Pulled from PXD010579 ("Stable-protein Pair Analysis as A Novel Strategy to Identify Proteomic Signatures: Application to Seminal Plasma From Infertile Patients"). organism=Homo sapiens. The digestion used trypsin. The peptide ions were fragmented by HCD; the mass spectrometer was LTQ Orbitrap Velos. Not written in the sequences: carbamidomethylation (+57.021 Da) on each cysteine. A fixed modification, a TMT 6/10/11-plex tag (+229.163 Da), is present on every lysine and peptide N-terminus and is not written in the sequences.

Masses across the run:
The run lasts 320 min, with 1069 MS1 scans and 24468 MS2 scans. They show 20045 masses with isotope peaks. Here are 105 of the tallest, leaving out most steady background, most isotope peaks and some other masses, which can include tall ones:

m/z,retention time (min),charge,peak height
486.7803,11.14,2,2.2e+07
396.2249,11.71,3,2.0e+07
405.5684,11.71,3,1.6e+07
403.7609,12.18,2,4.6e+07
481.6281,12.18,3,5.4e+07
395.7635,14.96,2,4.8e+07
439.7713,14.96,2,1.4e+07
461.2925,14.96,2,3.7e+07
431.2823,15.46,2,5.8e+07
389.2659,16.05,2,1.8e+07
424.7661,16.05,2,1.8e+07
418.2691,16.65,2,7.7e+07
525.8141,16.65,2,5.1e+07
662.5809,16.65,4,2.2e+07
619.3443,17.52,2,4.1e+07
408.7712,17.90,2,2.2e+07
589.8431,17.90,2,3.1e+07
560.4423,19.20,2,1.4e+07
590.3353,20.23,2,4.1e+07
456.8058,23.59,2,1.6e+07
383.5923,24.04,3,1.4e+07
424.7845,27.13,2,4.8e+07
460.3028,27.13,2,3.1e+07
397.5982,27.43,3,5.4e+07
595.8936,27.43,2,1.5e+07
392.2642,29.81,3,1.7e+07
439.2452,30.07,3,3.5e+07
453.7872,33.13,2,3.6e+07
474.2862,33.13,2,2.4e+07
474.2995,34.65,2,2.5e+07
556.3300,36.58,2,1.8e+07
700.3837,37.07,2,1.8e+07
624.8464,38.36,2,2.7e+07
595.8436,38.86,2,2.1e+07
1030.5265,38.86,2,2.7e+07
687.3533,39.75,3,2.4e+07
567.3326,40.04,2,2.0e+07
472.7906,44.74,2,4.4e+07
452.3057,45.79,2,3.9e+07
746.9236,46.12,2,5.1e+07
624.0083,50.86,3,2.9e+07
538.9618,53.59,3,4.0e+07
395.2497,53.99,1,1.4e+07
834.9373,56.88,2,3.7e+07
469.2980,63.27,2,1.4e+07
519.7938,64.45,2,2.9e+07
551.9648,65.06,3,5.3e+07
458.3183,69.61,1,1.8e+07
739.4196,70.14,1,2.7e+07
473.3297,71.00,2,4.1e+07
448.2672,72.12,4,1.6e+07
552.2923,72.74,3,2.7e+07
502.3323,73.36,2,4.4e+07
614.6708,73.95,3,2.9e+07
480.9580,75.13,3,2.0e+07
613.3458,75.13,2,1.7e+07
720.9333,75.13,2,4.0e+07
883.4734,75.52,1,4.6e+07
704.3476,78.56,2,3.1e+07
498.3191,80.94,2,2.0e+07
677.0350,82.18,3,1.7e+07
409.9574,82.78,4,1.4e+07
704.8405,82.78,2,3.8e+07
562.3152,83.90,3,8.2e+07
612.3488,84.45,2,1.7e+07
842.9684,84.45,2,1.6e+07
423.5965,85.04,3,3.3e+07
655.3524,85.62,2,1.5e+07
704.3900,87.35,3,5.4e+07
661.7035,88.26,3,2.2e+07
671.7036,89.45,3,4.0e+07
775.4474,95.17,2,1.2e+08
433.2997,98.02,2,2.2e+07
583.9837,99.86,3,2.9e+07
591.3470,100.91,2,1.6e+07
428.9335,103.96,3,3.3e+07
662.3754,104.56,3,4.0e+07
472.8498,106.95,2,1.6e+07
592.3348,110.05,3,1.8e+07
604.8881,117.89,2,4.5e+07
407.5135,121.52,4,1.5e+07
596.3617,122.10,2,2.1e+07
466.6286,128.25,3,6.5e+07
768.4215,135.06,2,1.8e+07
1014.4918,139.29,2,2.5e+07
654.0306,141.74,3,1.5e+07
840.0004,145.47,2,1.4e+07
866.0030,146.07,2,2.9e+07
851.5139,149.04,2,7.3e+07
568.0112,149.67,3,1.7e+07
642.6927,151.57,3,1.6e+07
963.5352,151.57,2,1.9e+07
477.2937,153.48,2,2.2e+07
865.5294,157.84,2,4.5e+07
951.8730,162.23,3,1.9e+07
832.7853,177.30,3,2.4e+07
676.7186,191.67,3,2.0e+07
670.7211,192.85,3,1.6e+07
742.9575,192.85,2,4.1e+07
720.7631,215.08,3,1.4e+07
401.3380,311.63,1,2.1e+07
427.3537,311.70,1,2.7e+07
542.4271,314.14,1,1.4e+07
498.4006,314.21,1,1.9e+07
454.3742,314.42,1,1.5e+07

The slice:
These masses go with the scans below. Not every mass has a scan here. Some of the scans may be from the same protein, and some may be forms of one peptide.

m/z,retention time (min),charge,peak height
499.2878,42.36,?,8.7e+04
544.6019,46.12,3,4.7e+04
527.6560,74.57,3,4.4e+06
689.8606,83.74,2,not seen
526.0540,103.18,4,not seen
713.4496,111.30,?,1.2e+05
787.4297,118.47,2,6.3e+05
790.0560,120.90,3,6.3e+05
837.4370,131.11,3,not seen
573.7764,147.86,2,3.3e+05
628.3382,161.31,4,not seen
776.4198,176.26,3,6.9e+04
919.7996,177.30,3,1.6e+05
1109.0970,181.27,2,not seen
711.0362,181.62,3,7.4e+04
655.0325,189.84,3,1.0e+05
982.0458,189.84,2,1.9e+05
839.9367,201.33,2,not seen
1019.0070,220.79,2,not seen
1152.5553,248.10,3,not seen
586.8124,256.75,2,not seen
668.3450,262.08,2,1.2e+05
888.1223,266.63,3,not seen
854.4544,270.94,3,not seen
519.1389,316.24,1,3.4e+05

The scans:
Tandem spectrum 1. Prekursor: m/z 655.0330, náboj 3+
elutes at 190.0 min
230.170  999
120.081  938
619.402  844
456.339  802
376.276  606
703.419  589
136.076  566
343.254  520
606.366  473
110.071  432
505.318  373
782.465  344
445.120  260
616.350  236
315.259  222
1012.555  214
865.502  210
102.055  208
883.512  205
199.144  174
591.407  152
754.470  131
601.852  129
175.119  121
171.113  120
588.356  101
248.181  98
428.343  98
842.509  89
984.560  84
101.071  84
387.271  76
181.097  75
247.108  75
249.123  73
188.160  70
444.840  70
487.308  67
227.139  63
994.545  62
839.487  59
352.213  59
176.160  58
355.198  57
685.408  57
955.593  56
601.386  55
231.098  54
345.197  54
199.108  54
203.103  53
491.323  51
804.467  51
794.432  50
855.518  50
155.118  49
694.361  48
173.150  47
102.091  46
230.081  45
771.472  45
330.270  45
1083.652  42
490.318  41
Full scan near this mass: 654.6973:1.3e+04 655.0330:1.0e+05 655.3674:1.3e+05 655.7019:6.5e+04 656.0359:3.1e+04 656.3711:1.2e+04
Proposed peptide: LLYYTEFTPTEK, probability 99%
Source protein: Beta-2-microglobulin (B2M, P61769)
Peak annotations: immonium E (102.055), immonium F (120.081), immonium Y (136.076), int. TP-CO (171.113), int. TP-H2O (181.097), int. TP (199.108), int. TE-CO (203.103), intact tag (230.170), int. TE (231.098), int. FT (249.123), a1 (315.259), b1 (343.254), y4++ (352.213), y1 (376.276), a2 (428.343), b2 (456.339), y2-H2O (487.308), y2 (505.318), y3-H2O (588.356), a3 (591.407), b3-H2O (601.386), y3 (606.366), b3 (619.402), y4-H2O (685.408), y4 (703.419), a4 (754.470), b4 (782.465), y5 (804.467), a5 (855.518), b5-H2O (865.502), b5 (883.512), a6 (984.560), b6-H2O (994.545), b6 (1012.555)

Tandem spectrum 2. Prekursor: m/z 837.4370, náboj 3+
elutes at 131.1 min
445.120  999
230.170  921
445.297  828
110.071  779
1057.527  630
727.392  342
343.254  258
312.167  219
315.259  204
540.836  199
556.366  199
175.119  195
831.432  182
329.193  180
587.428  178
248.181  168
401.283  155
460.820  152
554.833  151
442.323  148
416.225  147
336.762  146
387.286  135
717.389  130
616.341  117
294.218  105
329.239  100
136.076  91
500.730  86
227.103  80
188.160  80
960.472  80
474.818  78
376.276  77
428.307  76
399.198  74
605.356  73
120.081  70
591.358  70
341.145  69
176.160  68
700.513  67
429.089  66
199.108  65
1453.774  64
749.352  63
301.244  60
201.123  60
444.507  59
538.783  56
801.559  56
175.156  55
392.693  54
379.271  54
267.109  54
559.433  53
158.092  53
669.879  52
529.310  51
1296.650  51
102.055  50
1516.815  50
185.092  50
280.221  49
Proposed peptide: KLTFCTEDPENTSISPGR, probability 99%
Source protein: Endothelial lipase (LIPG, Q9Y5X9)
Peak annotations: immonium E (102.055), immonium F (120.081), y1-NH3 (158.092), y1 (175.119), intact tag (230.170), b1++ (294.218), y3-NH3 (312.167), y3 (329.193), int. PEN (341.145), y4-NH3 (399.198), b3++ (401.283), y4 (416.225), b4++ (474.818), y5 (529.310), b5++ (554.833), a1 (559.433), b1 (587.428), b6++ (605.356), y6 (616.341), b7++ (669.879), b2 (700.513), y7 (717.389), b8++ (727.392), b3 (801.559), y8 (831.432), y9 (960.472), y10 (1057.527), b8 (1453.774)

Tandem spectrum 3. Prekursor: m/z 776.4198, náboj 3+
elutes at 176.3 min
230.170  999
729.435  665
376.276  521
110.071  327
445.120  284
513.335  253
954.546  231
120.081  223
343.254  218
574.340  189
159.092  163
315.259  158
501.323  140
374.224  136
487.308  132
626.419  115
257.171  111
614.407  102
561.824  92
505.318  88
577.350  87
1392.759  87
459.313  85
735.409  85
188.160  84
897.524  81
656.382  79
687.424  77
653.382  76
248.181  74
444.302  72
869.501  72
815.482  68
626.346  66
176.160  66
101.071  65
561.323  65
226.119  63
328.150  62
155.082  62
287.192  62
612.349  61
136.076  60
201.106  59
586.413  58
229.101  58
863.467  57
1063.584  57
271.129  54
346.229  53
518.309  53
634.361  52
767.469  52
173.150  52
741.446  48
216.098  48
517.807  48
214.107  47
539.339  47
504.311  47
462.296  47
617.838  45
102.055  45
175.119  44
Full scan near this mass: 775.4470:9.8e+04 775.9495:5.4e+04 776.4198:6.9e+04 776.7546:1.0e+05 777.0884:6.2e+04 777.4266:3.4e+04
Proposed peptide: ITGLDPAGPMFEGADIHK, probability 99%
Source protein: Endothelial lipase (LIPG, Q9Y5X9)
Peak annotations: immonium E (102.055), immonium H (110.071), immonium F (120.081), int. GP (155.082), int. PM-CO (201.106), int. PAG (226.119), int. PM (229.101), intact tag (230.170), y2++ (257.171), a1 (315.259), b1 (343.254), y1 (376.276), b2 (444.302), b3 (501.323), y2 (513.335), a4 (586.413), b4 (614.407), y3 (626.419), b5 (729.435), y4 (741.446), y6 (869.501), b7 (897.524), b8 (954.546)

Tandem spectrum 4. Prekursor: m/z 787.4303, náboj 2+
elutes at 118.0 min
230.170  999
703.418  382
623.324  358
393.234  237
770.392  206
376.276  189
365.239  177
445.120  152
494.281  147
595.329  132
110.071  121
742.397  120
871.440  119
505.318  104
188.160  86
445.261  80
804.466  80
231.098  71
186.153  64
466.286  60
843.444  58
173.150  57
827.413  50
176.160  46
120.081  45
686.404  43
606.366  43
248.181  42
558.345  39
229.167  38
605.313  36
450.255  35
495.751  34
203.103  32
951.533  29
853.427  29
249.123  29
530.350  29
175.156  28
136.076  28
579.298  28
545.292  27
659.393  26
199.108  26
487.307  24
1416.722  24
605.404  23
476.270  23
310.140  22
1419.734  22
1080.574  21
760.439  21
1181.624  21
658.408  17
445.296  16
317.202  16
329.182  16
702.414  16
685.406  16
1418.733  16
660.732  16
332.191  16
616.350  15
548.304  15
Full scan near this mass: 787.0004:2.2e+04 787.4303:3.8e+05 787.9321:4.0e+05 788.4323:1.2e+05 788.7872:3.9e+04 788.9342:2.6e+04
Against scan 1, the neutral mass is about 389.23 Da lighter. Shared peaks include scan 1's y1, y2, y3, y4 and y5. Moved by the same mass: that scan's b4 to 393.234 (b1 here), b5 to 494.281 (b2 here), b6 to 623.324 (b3 here).
Proposed peptide: YTEFTPTEK, probability 99%
Source protein: Beta-2-microglobulin (B2M, P61769)
Peak annotations: immonium F (120.081), immonium Y (136.076), int. TP (199.108), int. TE-CO (203.103), intact tag (230.170), int. TE (231.098), int. FT (249.123), a1 (365.239), y1 (376.276), b1 (393.234), a2 (466.286), y6++ (476.270), y2-H2O (487.307), b2 (494.281), y2 (505.318), a3 (595.329), b3-H2O (605.313), y3 (606.366), b3 (623.324), y4-H2O (685.406), y4 (703.418), a4 (742.397), b4 (770.392), y5 (804.466), a5 (843.444), b5-H2O (853.427), b5 (871.440), y6 (951.533), y7 (1080.574), y8 (1181.624)

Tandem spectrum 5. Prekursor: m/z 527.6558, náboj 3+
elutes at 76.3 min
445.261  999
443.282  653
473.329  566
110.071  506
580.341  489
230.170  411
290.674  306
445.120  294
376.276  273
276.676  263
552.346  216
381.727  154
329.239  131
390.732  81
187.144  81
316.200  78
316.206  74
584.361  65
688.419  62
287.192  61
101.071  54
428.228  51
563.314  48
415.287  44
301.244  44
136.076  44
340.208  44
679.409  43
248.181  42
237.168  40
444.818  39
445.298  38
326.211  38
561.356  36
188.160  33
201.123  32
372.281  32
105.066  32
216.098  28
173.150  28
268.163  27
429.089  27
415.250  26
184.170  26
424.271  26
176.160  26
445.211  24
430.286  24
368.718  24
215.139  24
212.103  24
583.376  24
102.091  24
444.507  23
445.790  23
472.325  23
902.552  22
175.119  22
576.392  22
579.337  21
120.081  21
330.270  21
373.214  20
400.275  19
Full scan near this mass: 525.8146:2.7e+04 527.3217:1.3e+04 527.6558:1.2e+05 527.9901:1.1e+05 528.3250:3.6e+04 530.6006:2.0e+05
Proposed peptide: VNHVTLSQPK, probability 99%
Source protein: Beta-2-microglobulin (B2M, P61769)
Peak annotations: immonium Q (101.071), immonium H (110.071), int. TL-CO (187.144), int. VT (201.123), int. TL (215.139), int. SQ (216.098), intact tag (230.170), y2++ (237.168), b3++ (290.674), a1 (301.244), b1 (329.239), b4++ (340.208), y1 (376.276), b5-H2O++ (381.727), b5++ (390.732), a2 (415.287), b2 (443.282), y2 (473.329), a3 (552.346), b3-NH3 (563.314), b3 (580.341), y3-H2O (583.376), y3-NH3 (584.361), b4 (679.409), y4 (688.419), y6 (902.552)

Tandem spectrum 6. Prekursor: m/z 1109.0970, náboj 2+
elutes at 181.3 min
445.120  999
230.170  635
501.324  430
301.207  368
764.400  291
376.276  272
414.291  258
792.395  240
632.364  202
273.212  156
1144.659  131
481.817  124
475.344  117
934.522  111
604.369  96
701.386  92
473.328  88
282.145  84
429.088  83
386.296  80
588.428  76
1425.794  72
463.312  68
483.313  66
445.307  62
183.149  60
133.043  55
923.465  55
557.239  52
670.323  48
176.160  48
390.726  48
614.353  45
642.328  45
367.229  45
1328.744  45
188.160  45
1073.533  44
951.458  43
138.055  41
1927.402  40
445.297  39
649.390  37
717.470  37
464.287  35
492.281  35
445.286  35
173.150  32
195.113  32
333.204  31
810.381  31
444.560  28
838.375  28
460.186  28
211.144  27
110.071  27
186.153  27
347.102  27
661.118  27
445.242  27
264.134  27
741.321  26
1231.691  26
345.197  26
Proposed peptide: ALSMCPPSPLGCELVK, probability 99%
Source protein: Insulin-like growth factor-binding protein 5 (IGFBP5, P24593)
Peak annotations: immonium C(cam) (133.043), int. PL-CO (183.149), int. PP (195.113), int. PL (211.144), intact tag (230.170), int. PPS-H2O (264.134), a1 (273.212), int. PPS (282.145), b1 (301.207), int. GCE (347.102), y1 (376.276), a2 (386.296), b2 (414.291), int. LGCE (460.186), a3 (473.328), y2 (475.344), b3-H2O (483.313), int. PPSPL (492.281), b3 (501.324), int. PLGCE (557.239), y3 (588.428), a4 (604.369), b4-H2O (614.353), b4 (632.364), int. PLGCEL (670.323), y4 (717.470), a5 (764.400), b5 (792.395), y6 (934.522), b8 (1073.533), y8 (1144.659), y9 (1231.691), y10 (1328.744), y11 (1425.794)

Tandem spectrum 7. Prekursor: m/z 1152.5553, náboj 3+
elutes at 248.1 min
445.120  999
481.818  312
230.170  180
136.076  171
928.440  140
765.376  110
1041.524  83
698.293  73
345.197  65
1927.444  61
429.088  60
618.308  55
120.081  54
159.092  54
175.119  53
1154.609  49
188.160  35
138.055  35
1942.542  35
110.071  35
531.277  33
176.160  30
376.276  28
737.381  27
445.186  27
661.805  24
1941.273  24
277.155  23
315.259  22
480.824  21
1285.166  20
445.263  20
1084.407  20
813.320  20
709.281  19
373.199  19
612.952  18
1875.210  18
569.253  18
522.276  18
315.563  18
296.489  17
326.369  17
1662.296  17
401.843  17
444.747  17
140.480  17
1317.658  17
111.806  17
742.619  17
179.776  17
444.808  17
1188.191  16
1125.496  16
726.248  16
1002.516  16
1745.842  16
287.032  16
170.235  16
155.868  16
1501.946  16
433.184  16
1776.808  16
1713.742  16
Proposed peptide: DWSFYLLYYTEFTPTEKDEYACR, probability 99%
Source protein: Beta-2-microglobulin (B2M, P61769)
Peak annotations: immonium F (120.081), immonium Y (136.076), immonium W (159.092), y1 (175.119), intact tag (230.170), b1 (345.197), b2 (531.277), y4 (569.253), b3 (618.308), y5 (698.293), a4 (737.381), b4 (765.376), y6 (813.320), b5 (928.440), b6 (1041.524), b7 (1154.609), y12 (1745.842)

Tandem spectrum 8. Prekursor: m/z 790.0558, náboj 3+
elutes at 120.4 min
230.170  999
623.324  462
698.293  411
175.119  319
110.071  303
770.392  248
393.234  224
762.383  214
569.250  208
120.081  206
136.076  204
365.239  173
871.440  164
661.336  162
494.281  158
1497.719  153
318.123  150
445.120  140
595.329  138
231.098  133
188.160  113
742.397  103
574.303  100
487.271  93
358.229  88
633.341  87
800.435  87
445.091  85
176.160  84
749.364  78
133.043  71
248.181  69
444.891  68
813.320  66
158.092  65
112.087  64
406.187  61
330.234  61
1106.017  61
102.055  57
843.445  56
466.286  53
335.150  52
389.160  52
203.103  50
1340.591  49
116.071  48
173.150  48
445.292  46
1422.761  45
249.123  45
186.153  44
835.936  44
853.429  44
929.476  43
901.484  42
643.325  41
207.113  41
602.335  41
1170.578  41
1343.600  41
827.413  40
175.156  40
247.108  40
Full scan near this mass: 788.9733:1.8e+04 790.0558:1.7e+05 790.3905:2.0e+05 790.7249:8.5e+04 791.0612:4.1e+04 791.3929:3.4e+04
Compared with scan 4, the neutral mass is about 794.30 Da heavier. The peaks in common include scan 4's b1, b2, b3, b4 and b5. Shifted by that mass: scan 4's y1 to 1170.578 (y7 here), y4 to 1497.719 (y10 here).
Proposed peptide: YTEFTPTEKDEYACR, probability 99%
Source protein: Beta-2-microglobulin (B2M, P61769)
Peak annotations: immonium E (102.055), immonium R-NH3 (112.087), immonium F (120.081), immonium C(cam) (133.043), immonium Y (136.076), y1-NH3 (158.092), y1 (175.119), int. TE-CO (203.103), intact tag (230.170), int. TE (231.098), int. FT (249.123), y2-NH3 (318.123), y2 (335.150), a1 (365.239), y3-NH3 (389.160), b1 (393.234), y3 (406.187), a2 (466.286), b2 (494.281), y4 (569.250), a3 (595.329), int. EKD (602.335), b3 (623.324), y5 (698.293), a4 (742.397), y10++ (749.364), b4 (770.392), int. PTEKD (800.435), y6 (813.320), b10++ (835.936), a5 (843.445), b5-H2O (853.429), b5 (871.440), int. PTEKDE (929.476), y7 (1170.578), y10 (1497.719)

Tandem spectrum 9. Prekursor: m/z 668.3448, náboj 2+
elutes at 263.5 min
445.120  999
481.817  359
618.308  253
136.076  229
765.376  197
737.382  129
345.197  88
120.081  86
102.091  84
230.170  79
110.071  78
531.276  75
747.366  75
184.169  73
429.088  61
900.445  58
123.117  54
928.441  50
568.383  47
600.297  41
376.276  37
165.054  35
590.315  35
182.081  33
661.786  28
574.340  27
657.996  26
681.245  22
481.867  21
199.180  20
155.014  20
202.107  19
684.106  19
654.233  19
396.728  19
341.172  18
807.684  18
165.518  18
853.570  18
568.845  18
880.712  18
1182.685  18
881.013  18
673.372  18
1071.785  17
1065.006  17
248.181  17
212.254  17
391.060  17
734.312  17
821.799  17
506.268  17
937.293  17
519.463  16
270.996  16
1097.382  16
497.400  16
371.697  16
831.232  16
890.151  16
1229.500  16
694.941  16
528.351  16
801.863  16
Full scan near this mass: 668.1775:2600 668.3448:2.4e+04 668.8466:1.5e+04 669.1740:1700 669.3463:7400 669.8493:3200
Relative to scan 7, this peptide measures about 2119.97 Da lighter. The peaks in common include scan 7's b1, b2, b3, b4 and b5.
Proposed peptide: DWSFYLLY, probability 98%
Source protein: Beta-2-microglobulin (B2M, P61769)
Peak annotations: immonium F (120.081), immonium Y (136.076), y1 (182.081), intact tag (230.170), b1 (345.197), b2 (531.276), a3 (590.315), b3-H2O (600.297), b3 (618.308), a4 (737.382), b4-H2O (747.366), b4 (765.376), a5 (900.445), b5 (928.441)

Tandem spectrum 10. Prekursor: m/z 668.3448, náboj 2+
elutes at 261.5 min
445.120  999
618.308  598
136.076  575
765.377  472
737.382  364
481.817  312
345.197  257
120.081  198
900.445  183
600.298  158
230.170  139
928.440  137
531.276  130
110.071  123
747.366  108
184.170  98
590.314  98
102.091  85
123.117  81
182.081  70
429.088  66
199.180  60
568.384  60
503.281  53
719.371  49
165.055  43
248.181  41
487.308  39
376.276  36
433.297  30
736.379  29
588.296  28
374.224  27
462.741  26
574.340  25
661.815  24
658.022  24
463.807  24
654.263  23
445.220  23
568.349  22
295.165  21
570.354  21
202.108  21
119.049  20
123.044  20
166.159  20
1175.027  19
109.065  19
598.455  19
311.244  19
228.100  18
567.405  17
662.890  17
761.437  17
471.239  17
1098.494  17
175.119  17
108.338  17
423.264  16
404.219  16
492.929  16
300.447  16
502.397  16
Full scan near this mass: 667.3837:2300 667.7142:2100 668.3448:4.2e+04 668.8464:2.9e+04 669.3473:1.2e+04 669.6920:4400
Same precursor as scan 9, but 2 min earlier. The peaks in common include scan 9's b1, b2, b3, b4, b5 and y1.
Proposed peptide: DWSFYLLY, probability 99%
Source protein: Beta-2-microglobulin (B2M, P61769)
Peak annotations: immonium F (120.081), immonium Y (136.076), y1 (182.081), intact tag (230.170), y2 (295.165), b1 (345.197), a2 (503.281), b2 (531.276), a3 (590.314), b3-H2O (600.298), b3 (618.308), a4 (737.382), b4-H2O (747.366), b4 (765.377), a5 (900.445), b5 (928.440)

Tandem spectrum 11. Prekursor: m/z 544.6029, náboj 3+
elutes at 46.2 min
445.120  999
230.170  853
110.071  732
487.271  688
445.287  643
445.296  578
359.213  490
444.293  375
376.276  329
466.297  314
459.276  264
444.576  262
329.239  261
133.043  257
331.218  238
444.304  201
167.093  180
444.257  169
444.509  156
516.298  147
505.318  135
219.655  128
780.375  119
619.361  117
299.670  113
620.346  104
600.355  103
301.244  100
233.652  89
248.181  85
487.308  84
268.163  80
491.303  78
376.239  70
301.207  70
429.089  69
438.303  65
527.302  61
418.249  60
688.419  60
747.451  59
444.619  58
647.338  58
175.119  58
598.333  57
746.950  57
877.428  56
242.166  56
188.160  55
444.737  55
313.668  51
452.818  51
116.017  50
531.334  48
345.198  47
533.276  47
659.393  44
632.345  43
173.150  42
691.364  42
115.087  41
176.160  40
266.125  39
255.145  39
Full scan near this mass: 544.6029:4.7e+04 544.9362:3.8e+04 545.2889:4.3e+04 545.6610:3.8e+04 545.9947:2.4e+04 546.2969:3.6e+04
Proposed peptide: VHCEPCDEK, probability 99%
Source protein: Insulin-like growth factor-binding protein 5 (IGFBP5, P24593)
Peak annotations: immonium H (110.071), immonium C(cam) (133.043), intact tag (230.170), b2++ (233.652), a1 (301.244), b3++ (313.668), b1 (329.239), y1 (376.276), a2 (438.303), b2 (466.297), y2-H2O (487.308), y2 (505.318), a3 (598.333), y3 (620.346), y4 (780.375), y5 (877.428)

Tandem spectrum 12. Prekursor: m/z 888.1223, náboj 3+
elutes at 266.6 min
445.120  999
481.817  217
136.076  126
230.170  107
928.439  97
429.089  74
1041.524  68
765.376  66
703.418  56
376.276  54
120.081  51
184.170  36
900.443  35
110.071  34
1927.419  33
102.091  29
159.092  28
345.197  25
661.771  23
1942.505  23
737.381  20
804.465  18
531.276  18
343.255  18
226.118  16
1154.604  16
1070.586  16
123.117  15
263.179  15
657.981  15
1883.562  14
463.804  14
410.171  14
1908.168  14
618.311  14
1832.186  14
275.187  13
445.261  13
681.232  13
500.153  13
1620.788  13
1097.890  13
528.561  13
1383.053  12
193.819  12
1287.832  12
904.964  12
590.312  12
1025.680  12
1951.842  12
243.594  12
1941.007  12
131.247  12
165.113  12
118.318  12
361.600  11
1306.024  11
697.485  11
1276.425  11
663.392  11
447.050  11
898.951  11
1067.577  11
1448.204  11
Proposed peptide: DWSFYLLYYTEFTPTEK selected as M+1, probability 99%
Source protein: Beta-2-microglobulin (B2M, P61769)
Peak annotations: immonium F (120.081), immonium Y (136.076), immonium W (159.092), intact tag (230.170), b1 (345.197), y1 (376.276), b2 (531.276), a3 (590.312), b3 (618.311), y4 (703.418), a4 (737.381), b4 (765.376), y5 (804.465), a5 (900.443), b5 (928.439), b6 (1041.524), b7 (1154.604)

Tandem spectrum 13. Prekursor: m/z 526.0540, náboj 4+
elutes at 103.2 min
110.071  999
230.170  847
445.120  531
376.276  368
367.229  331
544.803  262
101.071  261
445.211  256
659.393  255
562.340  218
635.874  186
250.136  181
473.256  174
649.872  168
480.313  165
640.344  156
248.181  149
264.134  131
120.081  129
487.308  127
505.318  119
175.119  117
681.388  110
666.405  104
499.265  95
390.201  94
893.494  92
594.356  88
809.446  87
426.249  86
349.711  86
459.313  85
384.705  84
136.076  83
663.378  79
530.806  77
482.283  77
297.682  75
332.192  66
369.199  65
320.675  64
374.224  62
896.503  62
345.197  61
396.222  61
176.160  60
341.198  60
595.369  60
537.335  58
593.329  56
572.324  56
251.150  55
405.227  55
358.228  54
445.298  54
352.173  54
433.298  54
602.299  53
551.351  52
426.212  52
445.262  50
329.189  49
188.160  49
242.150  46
Proposed peptide: QDEEKPLHALLHGR, probability 99%
Source protein: Insulin-like growth factor-binding protein 5 (IGFBP5, P24593)
Peak annotations: immonium Q (101.071), immonium H (110.071), y1 (175.119), intact tag (230.170), y3-NH3 (352.173), b1 (358.228), y3 (369.199), a2 (445.262), b2 (473.256), y4 (482.283), b5++ (544.803), b6++ (593.329), y5 (595.369), b3 (602.299), b7++ (649.872), y6 (666.405)

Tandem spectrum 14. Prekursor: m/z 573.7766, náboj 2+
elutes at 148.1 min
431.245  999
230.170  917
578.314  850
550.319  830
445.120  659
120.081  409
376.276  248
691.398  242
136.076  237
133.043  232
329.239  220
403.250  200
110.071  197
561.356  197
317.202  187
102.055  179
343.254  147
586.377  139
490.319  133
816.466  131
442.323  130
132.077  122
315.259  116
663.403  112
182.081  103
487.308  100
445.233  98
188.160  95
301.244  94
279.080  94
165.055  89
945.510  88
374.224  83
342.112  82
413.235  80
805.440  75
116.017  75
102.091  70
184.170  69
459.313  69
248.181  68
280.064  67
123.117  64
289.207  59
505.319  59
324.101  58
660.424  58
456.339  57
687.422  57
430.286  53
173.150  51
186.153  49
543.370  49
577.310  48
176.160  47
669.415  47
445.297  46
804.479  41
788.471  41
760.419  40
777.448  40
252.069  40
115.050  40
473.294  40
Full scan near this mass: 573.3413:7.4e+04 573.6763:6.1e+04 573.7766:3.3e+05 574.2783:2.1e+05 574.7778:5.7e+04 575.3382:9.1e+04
Proposed peptide: SNFLNCY, probability 98%
Source protein: Beta-2-microglobulin (B2M, P61769)
Peak annotations: immonium F (120.081), immonium C(cam) (133.043), immonium Y (136.076), y1 (182.081), intact tag (230.170), a1 (289.207), b1 (317.202), y2-H2O (324.101), y2 (342.112), a2 (403.250), b2-H2O (413.235), b2 (431.245), a3 (550.319), b3 (578.314), a4 (663.403), b4 (691.398), a5 (777.448), b5 (805.440)

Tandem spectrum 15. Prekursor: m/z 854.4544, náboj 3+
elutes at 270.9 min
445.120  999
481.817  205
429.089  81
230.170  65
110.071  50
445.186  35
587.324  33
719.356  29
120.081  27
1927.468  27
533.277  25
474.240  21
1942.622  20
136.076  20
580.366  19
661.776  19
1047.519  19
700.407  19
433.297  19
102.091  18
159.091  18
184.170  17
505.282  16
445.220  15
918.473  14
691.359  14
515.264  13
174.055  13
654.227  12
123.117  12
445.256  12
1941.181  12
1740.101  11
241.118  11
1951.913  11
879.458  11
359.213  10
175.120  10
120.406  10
Proposed peptide: no confident match

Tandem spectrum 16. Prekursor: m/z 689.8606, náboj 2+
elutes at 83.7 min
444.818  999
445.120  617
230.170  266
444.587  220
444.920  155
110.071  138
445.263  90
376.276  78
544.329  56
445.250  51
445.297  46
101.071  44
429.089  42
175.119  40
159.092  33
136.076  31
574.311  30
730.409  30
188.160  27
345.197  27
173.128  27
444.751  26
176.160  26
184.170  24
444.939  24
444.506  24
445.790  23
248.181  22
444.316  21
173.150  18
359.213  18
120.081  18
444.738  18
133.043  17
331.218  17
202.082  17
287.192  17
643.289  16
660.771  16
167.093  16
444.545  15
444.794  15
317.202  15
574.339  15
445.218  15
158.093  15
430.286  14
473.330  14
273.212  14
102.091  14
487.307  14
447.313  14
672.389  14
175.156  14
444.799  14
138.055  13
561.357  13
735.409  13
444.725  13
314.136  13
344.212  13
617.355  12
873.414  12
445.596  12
Proposed peptide: no confident match

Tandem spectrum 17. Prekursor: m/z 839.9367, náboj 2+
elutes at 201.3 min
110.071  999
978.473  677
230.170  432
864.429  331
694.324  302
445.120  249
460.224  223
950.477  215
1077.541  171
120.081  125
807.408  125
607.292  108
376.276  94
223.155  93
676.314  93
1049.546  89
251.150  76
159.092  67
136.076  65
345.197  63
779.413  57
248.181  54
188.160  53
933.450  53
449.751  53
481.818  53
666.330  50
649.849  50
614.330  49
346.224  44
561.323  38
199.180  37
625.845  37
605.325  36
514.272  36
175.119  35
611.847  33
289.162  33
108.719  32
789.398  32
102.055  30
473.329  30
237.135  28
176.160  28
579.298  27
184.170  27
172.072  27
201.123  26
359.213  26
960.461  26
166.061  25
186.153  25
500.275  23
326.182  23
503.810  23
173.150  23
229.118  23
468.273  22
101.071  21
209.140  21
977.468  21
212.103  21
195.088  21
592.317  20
Proposed peptide: DDFSLGNVHLIGY, probability 99%
Source protein: Endothelial lipase (LIPG, Q9Y5X9)
Peak annotations: immonium H (110.071), immonium F (120.081), immonium Y (136.076), int. GN (172.072), int. SL (201.123), int. VH-CO (209.140), int. HL-CO (223.155), intact tag (230.170), int. VH (237.135), int. HL (251.150), b1 (345.197), b2 (460.224), a3 (579.298), b3 (607.292), a4 (666.330), b4-H2O (676.314), b4 (694.324), a5 (779.413), b5-H2O (789.398), b5 (807.408), b6 (864.429), a7 (950.477), b7-H2O (960.461), b7 (978.473), a8 (1049.546), b8 (1077.541)

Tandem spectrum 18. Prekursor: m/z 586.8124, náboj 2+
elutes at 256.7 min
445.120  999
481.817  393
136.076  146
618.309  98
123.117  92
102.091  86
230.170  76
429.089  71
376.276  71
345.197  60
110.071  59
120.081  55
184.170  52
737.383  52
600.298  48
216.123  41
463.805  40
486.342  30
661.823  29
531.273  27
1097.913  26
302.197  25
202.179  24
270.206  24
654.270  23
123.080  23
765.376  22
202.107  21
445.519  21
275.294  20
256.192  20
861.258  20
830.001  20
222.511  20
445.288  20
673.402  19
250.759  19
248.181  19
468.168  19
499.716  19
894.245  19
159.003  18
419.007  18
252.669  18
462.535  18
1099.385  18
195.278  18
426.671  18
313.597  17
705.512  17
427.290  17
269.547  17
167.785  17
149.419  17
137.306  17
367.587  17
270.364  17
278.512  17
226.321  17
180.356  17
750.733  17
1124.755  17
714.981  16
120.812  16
Proposed peptide: unassigned

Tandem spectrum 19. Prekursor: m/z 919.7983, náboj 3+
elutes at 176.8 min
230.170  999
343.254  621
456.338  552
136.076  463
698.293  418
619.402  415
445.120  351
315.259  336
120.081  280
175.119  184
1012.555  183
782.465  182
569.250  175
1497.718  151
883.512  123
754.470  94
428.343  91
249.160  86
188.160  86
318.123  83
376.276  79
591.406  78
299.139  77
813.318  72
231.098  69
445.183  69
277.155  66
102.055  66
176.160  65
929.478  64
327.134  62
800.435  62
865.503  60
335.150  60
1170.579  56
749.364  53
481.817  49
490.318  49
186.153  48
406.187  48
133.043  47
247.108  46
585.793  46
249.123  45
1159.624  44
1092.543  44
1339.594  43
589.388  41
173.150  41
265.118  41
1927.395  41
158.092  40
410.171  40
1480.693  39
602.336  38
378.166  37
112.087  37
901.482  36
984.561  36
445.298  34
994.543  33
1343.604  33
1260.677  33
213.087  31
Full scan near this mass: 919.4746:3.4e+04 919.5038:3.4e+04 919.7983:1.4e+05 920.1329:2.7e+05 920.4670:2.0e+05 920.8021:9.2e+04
Against scan 8, the neutral mass is about 389.23 Da heavier. Recurring here: scan 8's y2, y3, y4, y5, y6, y7, y10 and y10++. Moved by the same mass: scan 8's b1 to 782.465 (b4 here), b2 to 883.512 (b5 here), b3 to 1012.555 (b6 here), b4 to 1159.624 (b7 here), b5 to 1260.677 (b8 here).
Proposed peptide: LLYYTEFTPTEKDEYACR, probability 99%
Source protein: Beta-2-microglobulin (B2M, P61769)
Peak annotations: immonium E (102.055), immonium R-NH3 (112.087), immonium F (120.081), immonium C(cam) (133.043), immonium Y (136.076), y1-NH3 (158.092), y1 (175.119), int. TE-H2O (213.087), intact tag (230.170), int. TE (231.098), int. YT-H2O (247.108), int. FT (249.123), int. LY-CO (249.160), int. YT (265.118), int. LY (277.155), int. YY-CO (299.139), a1 (315.259), y2-NH3 (318.123), int. YY (327.134), y2 (335.150), b1 (343.254), int. TEF (378.166), y3 (406.187), a2 (428.343), b2 (456.338), y4 (569.250), y7++ (585.793), a3 (591.406), int. EKD (602.336), b3 (619.402), y5 (698.293), y10++ (749.364), a4 (754.470), b4 (782.465), int. PTEKD (800.435), y6 (813.318), b5-H2O (865.503), b5 (883.512), int. PTEKDE (929.478), a6 (984.561), b6-H2O (994.543), b6 (1012.555), b7 (1159.624), y7 (1170.579), b8 (1260.677), y10-NH3 (1480.693), y10 (1497.718)

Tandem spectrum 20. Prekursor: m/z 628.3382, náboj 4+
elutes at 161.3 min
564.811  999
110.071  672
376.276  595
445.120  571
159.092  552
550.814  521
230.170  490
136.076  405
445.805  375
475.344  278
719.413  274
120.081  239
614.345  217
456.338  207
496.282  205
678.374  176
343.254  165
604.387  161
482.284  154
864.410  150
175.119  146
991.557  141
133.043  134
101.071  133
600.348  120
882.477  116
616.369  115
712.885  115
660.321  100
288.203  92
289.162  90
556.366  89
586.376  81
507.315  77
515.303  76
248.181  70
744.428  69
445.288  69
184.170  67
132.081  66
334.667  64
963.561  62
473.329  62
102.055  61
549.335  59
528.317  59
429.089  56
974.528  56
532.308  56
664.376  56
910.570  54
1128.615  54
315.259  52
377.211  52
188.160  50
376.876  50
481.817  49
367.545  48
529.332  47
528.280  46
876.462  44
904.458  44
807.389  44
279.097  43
Proposed peptide: YRPPTFHVQSWYDEVK, probability 99%
Source protein: Cysteine-rich secretory protein LCCL domain-containing 1 (CRISPLD1, Q9H336)
Peak annotations: immonium Q (101.071), immonium E (102.055), immonium H (110.071), immonium F (120.081), immonium Y (136.076), immonium W (159.092), intact tag (230.170), int. YD (279.097), y1 (376.276), b7+++ (376.876), b7+++ M+1 (377.211), y2 (475.344), b6++ (496.282), b2-NH3 (532.308), b2 (549.335), b7++ (564.811), y3-H2O (586.376), y3 (604.387), b8++ (614.345), b9++ (678.374), b10-H2O++ (712.885), y4 (719.413), y5 (882.477), a6 (963.561), b6-NH3 (974.528), b6 (991.557), b7 (1128.615)

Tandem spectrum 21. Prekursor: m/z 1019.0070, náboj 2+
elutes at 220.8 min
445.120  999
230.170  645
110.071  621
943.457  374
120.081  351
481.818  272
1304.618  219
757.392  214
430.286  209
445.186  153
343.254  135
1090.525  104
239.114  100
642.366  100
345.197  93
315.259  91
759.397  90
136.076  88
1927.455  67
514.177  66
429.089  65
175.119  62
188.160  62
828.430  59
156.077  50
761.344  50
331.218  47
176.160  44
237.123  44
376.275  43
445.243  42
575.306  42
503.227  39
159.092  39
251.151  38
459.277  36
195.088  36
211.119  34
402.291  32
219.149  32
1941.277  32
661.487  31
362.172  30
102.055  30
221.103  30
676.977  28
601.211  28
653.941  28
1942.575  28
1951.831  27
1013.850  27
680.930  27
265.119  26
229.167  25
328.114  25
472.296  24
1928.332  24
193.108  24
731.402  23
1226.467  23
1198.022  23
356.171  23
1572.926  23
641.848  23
Proposed peptide: LSPDDADFVDVLHTYT, probability 99%
Source protein: Endothelial lipase (LIPG, Q9Y5X9)
Peak annotations: y1-H2O (102.055), immonium H (110.071), immonium F (120.081), immonium Y (136.076), int. HT-CO (211.119), int. HT-H2O (221.103), intact tag (230.170), int. HT (239.114), int. LH (251.151), y2-H2O (265.119), a1 (315.259), int. PDD (328.114), b1 (343.254), int. DFV (362.172), a2 (402.291), b2 (430.286), y4-H2O (503.227), int. PDDAD (514.177), b4 (642.366), b5 (757.392), b6 (828.430), b7 (943.457), b8 (1090.525), b10 (1304.618)

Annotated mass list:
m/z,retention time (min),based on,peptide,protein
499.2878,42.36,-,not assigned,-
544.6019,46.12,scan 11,VHCEPCDEK,IGFBP5
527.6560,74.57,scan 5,VNHVTLSQPK,B2M
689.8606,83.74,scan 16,not assigned,-
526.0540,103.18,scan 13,QDEEKPLHALLHGR,IGFBP5
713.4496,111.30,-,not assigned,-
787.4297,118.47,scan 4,YTEFTPTEK,B2M
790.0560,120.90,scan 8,YTEFTPTEKDEYACR,B2M
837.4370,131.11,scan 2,KLTFCTEDPENTSISPGR,LIPG
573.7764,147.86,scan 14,SNFLNCY,B2M
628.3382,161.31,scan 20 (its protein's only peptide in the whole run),YRPPTFHVQSWYDEVK,CRISPLD1 (rests on one peptide)
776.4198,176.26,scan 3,ITGLDPAGPMFEGADIHK,LIPG
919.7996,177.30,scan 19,LLYYTEFTPTEKDEYACR,B2M
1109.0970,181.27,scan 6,ALSMCPPSPLGCELVK,IGFBP5
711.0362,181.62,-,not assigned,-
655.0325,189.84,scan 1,LLYYTEFTPTEK,B2M
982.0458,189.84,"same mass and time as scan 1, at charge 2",LLYYTEFTPTEK,B2M
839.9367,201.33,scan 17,DDFSLGNVHLIGY,LIPG
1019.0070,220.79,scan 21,LSPDDADFVDVLHTYT,LIPG
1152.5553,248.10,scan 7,DWSFYLLYYTEFTPTEKDEYACR,B2M
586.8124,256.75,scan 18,not assigned,-
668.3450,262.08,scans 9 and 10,DWSFYLLY,B2M
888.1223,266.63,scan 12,DWSFYLLYYTEFTPTEK selected as M+1,B2M
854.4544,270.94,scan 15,not assigned,-
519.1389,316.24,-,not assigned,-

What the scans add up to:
- Scans 1, 4, 5, 7, 8, 9, 10, 12, 14 and 19: 9 peptides of Beta-2-microglobulin (B2M, P61769). These scans cover residues 40-46 and 79-111 of its 119 residues.
- Scans 2, 3, 17 and 21: 4 peptides of Endothelial lipase (LIPG, Q9Y5X9). These scans cover residues 156-168, 189-206, 208-223 and 459-476 of its 500 residues.
- Scans 6, 11 and 13: 3 peptides of Insulin-like growth factor-binding protein 5 (IGFBP5, P24593). These scans cover residues 25-49 and 84-97 of its 272 residues.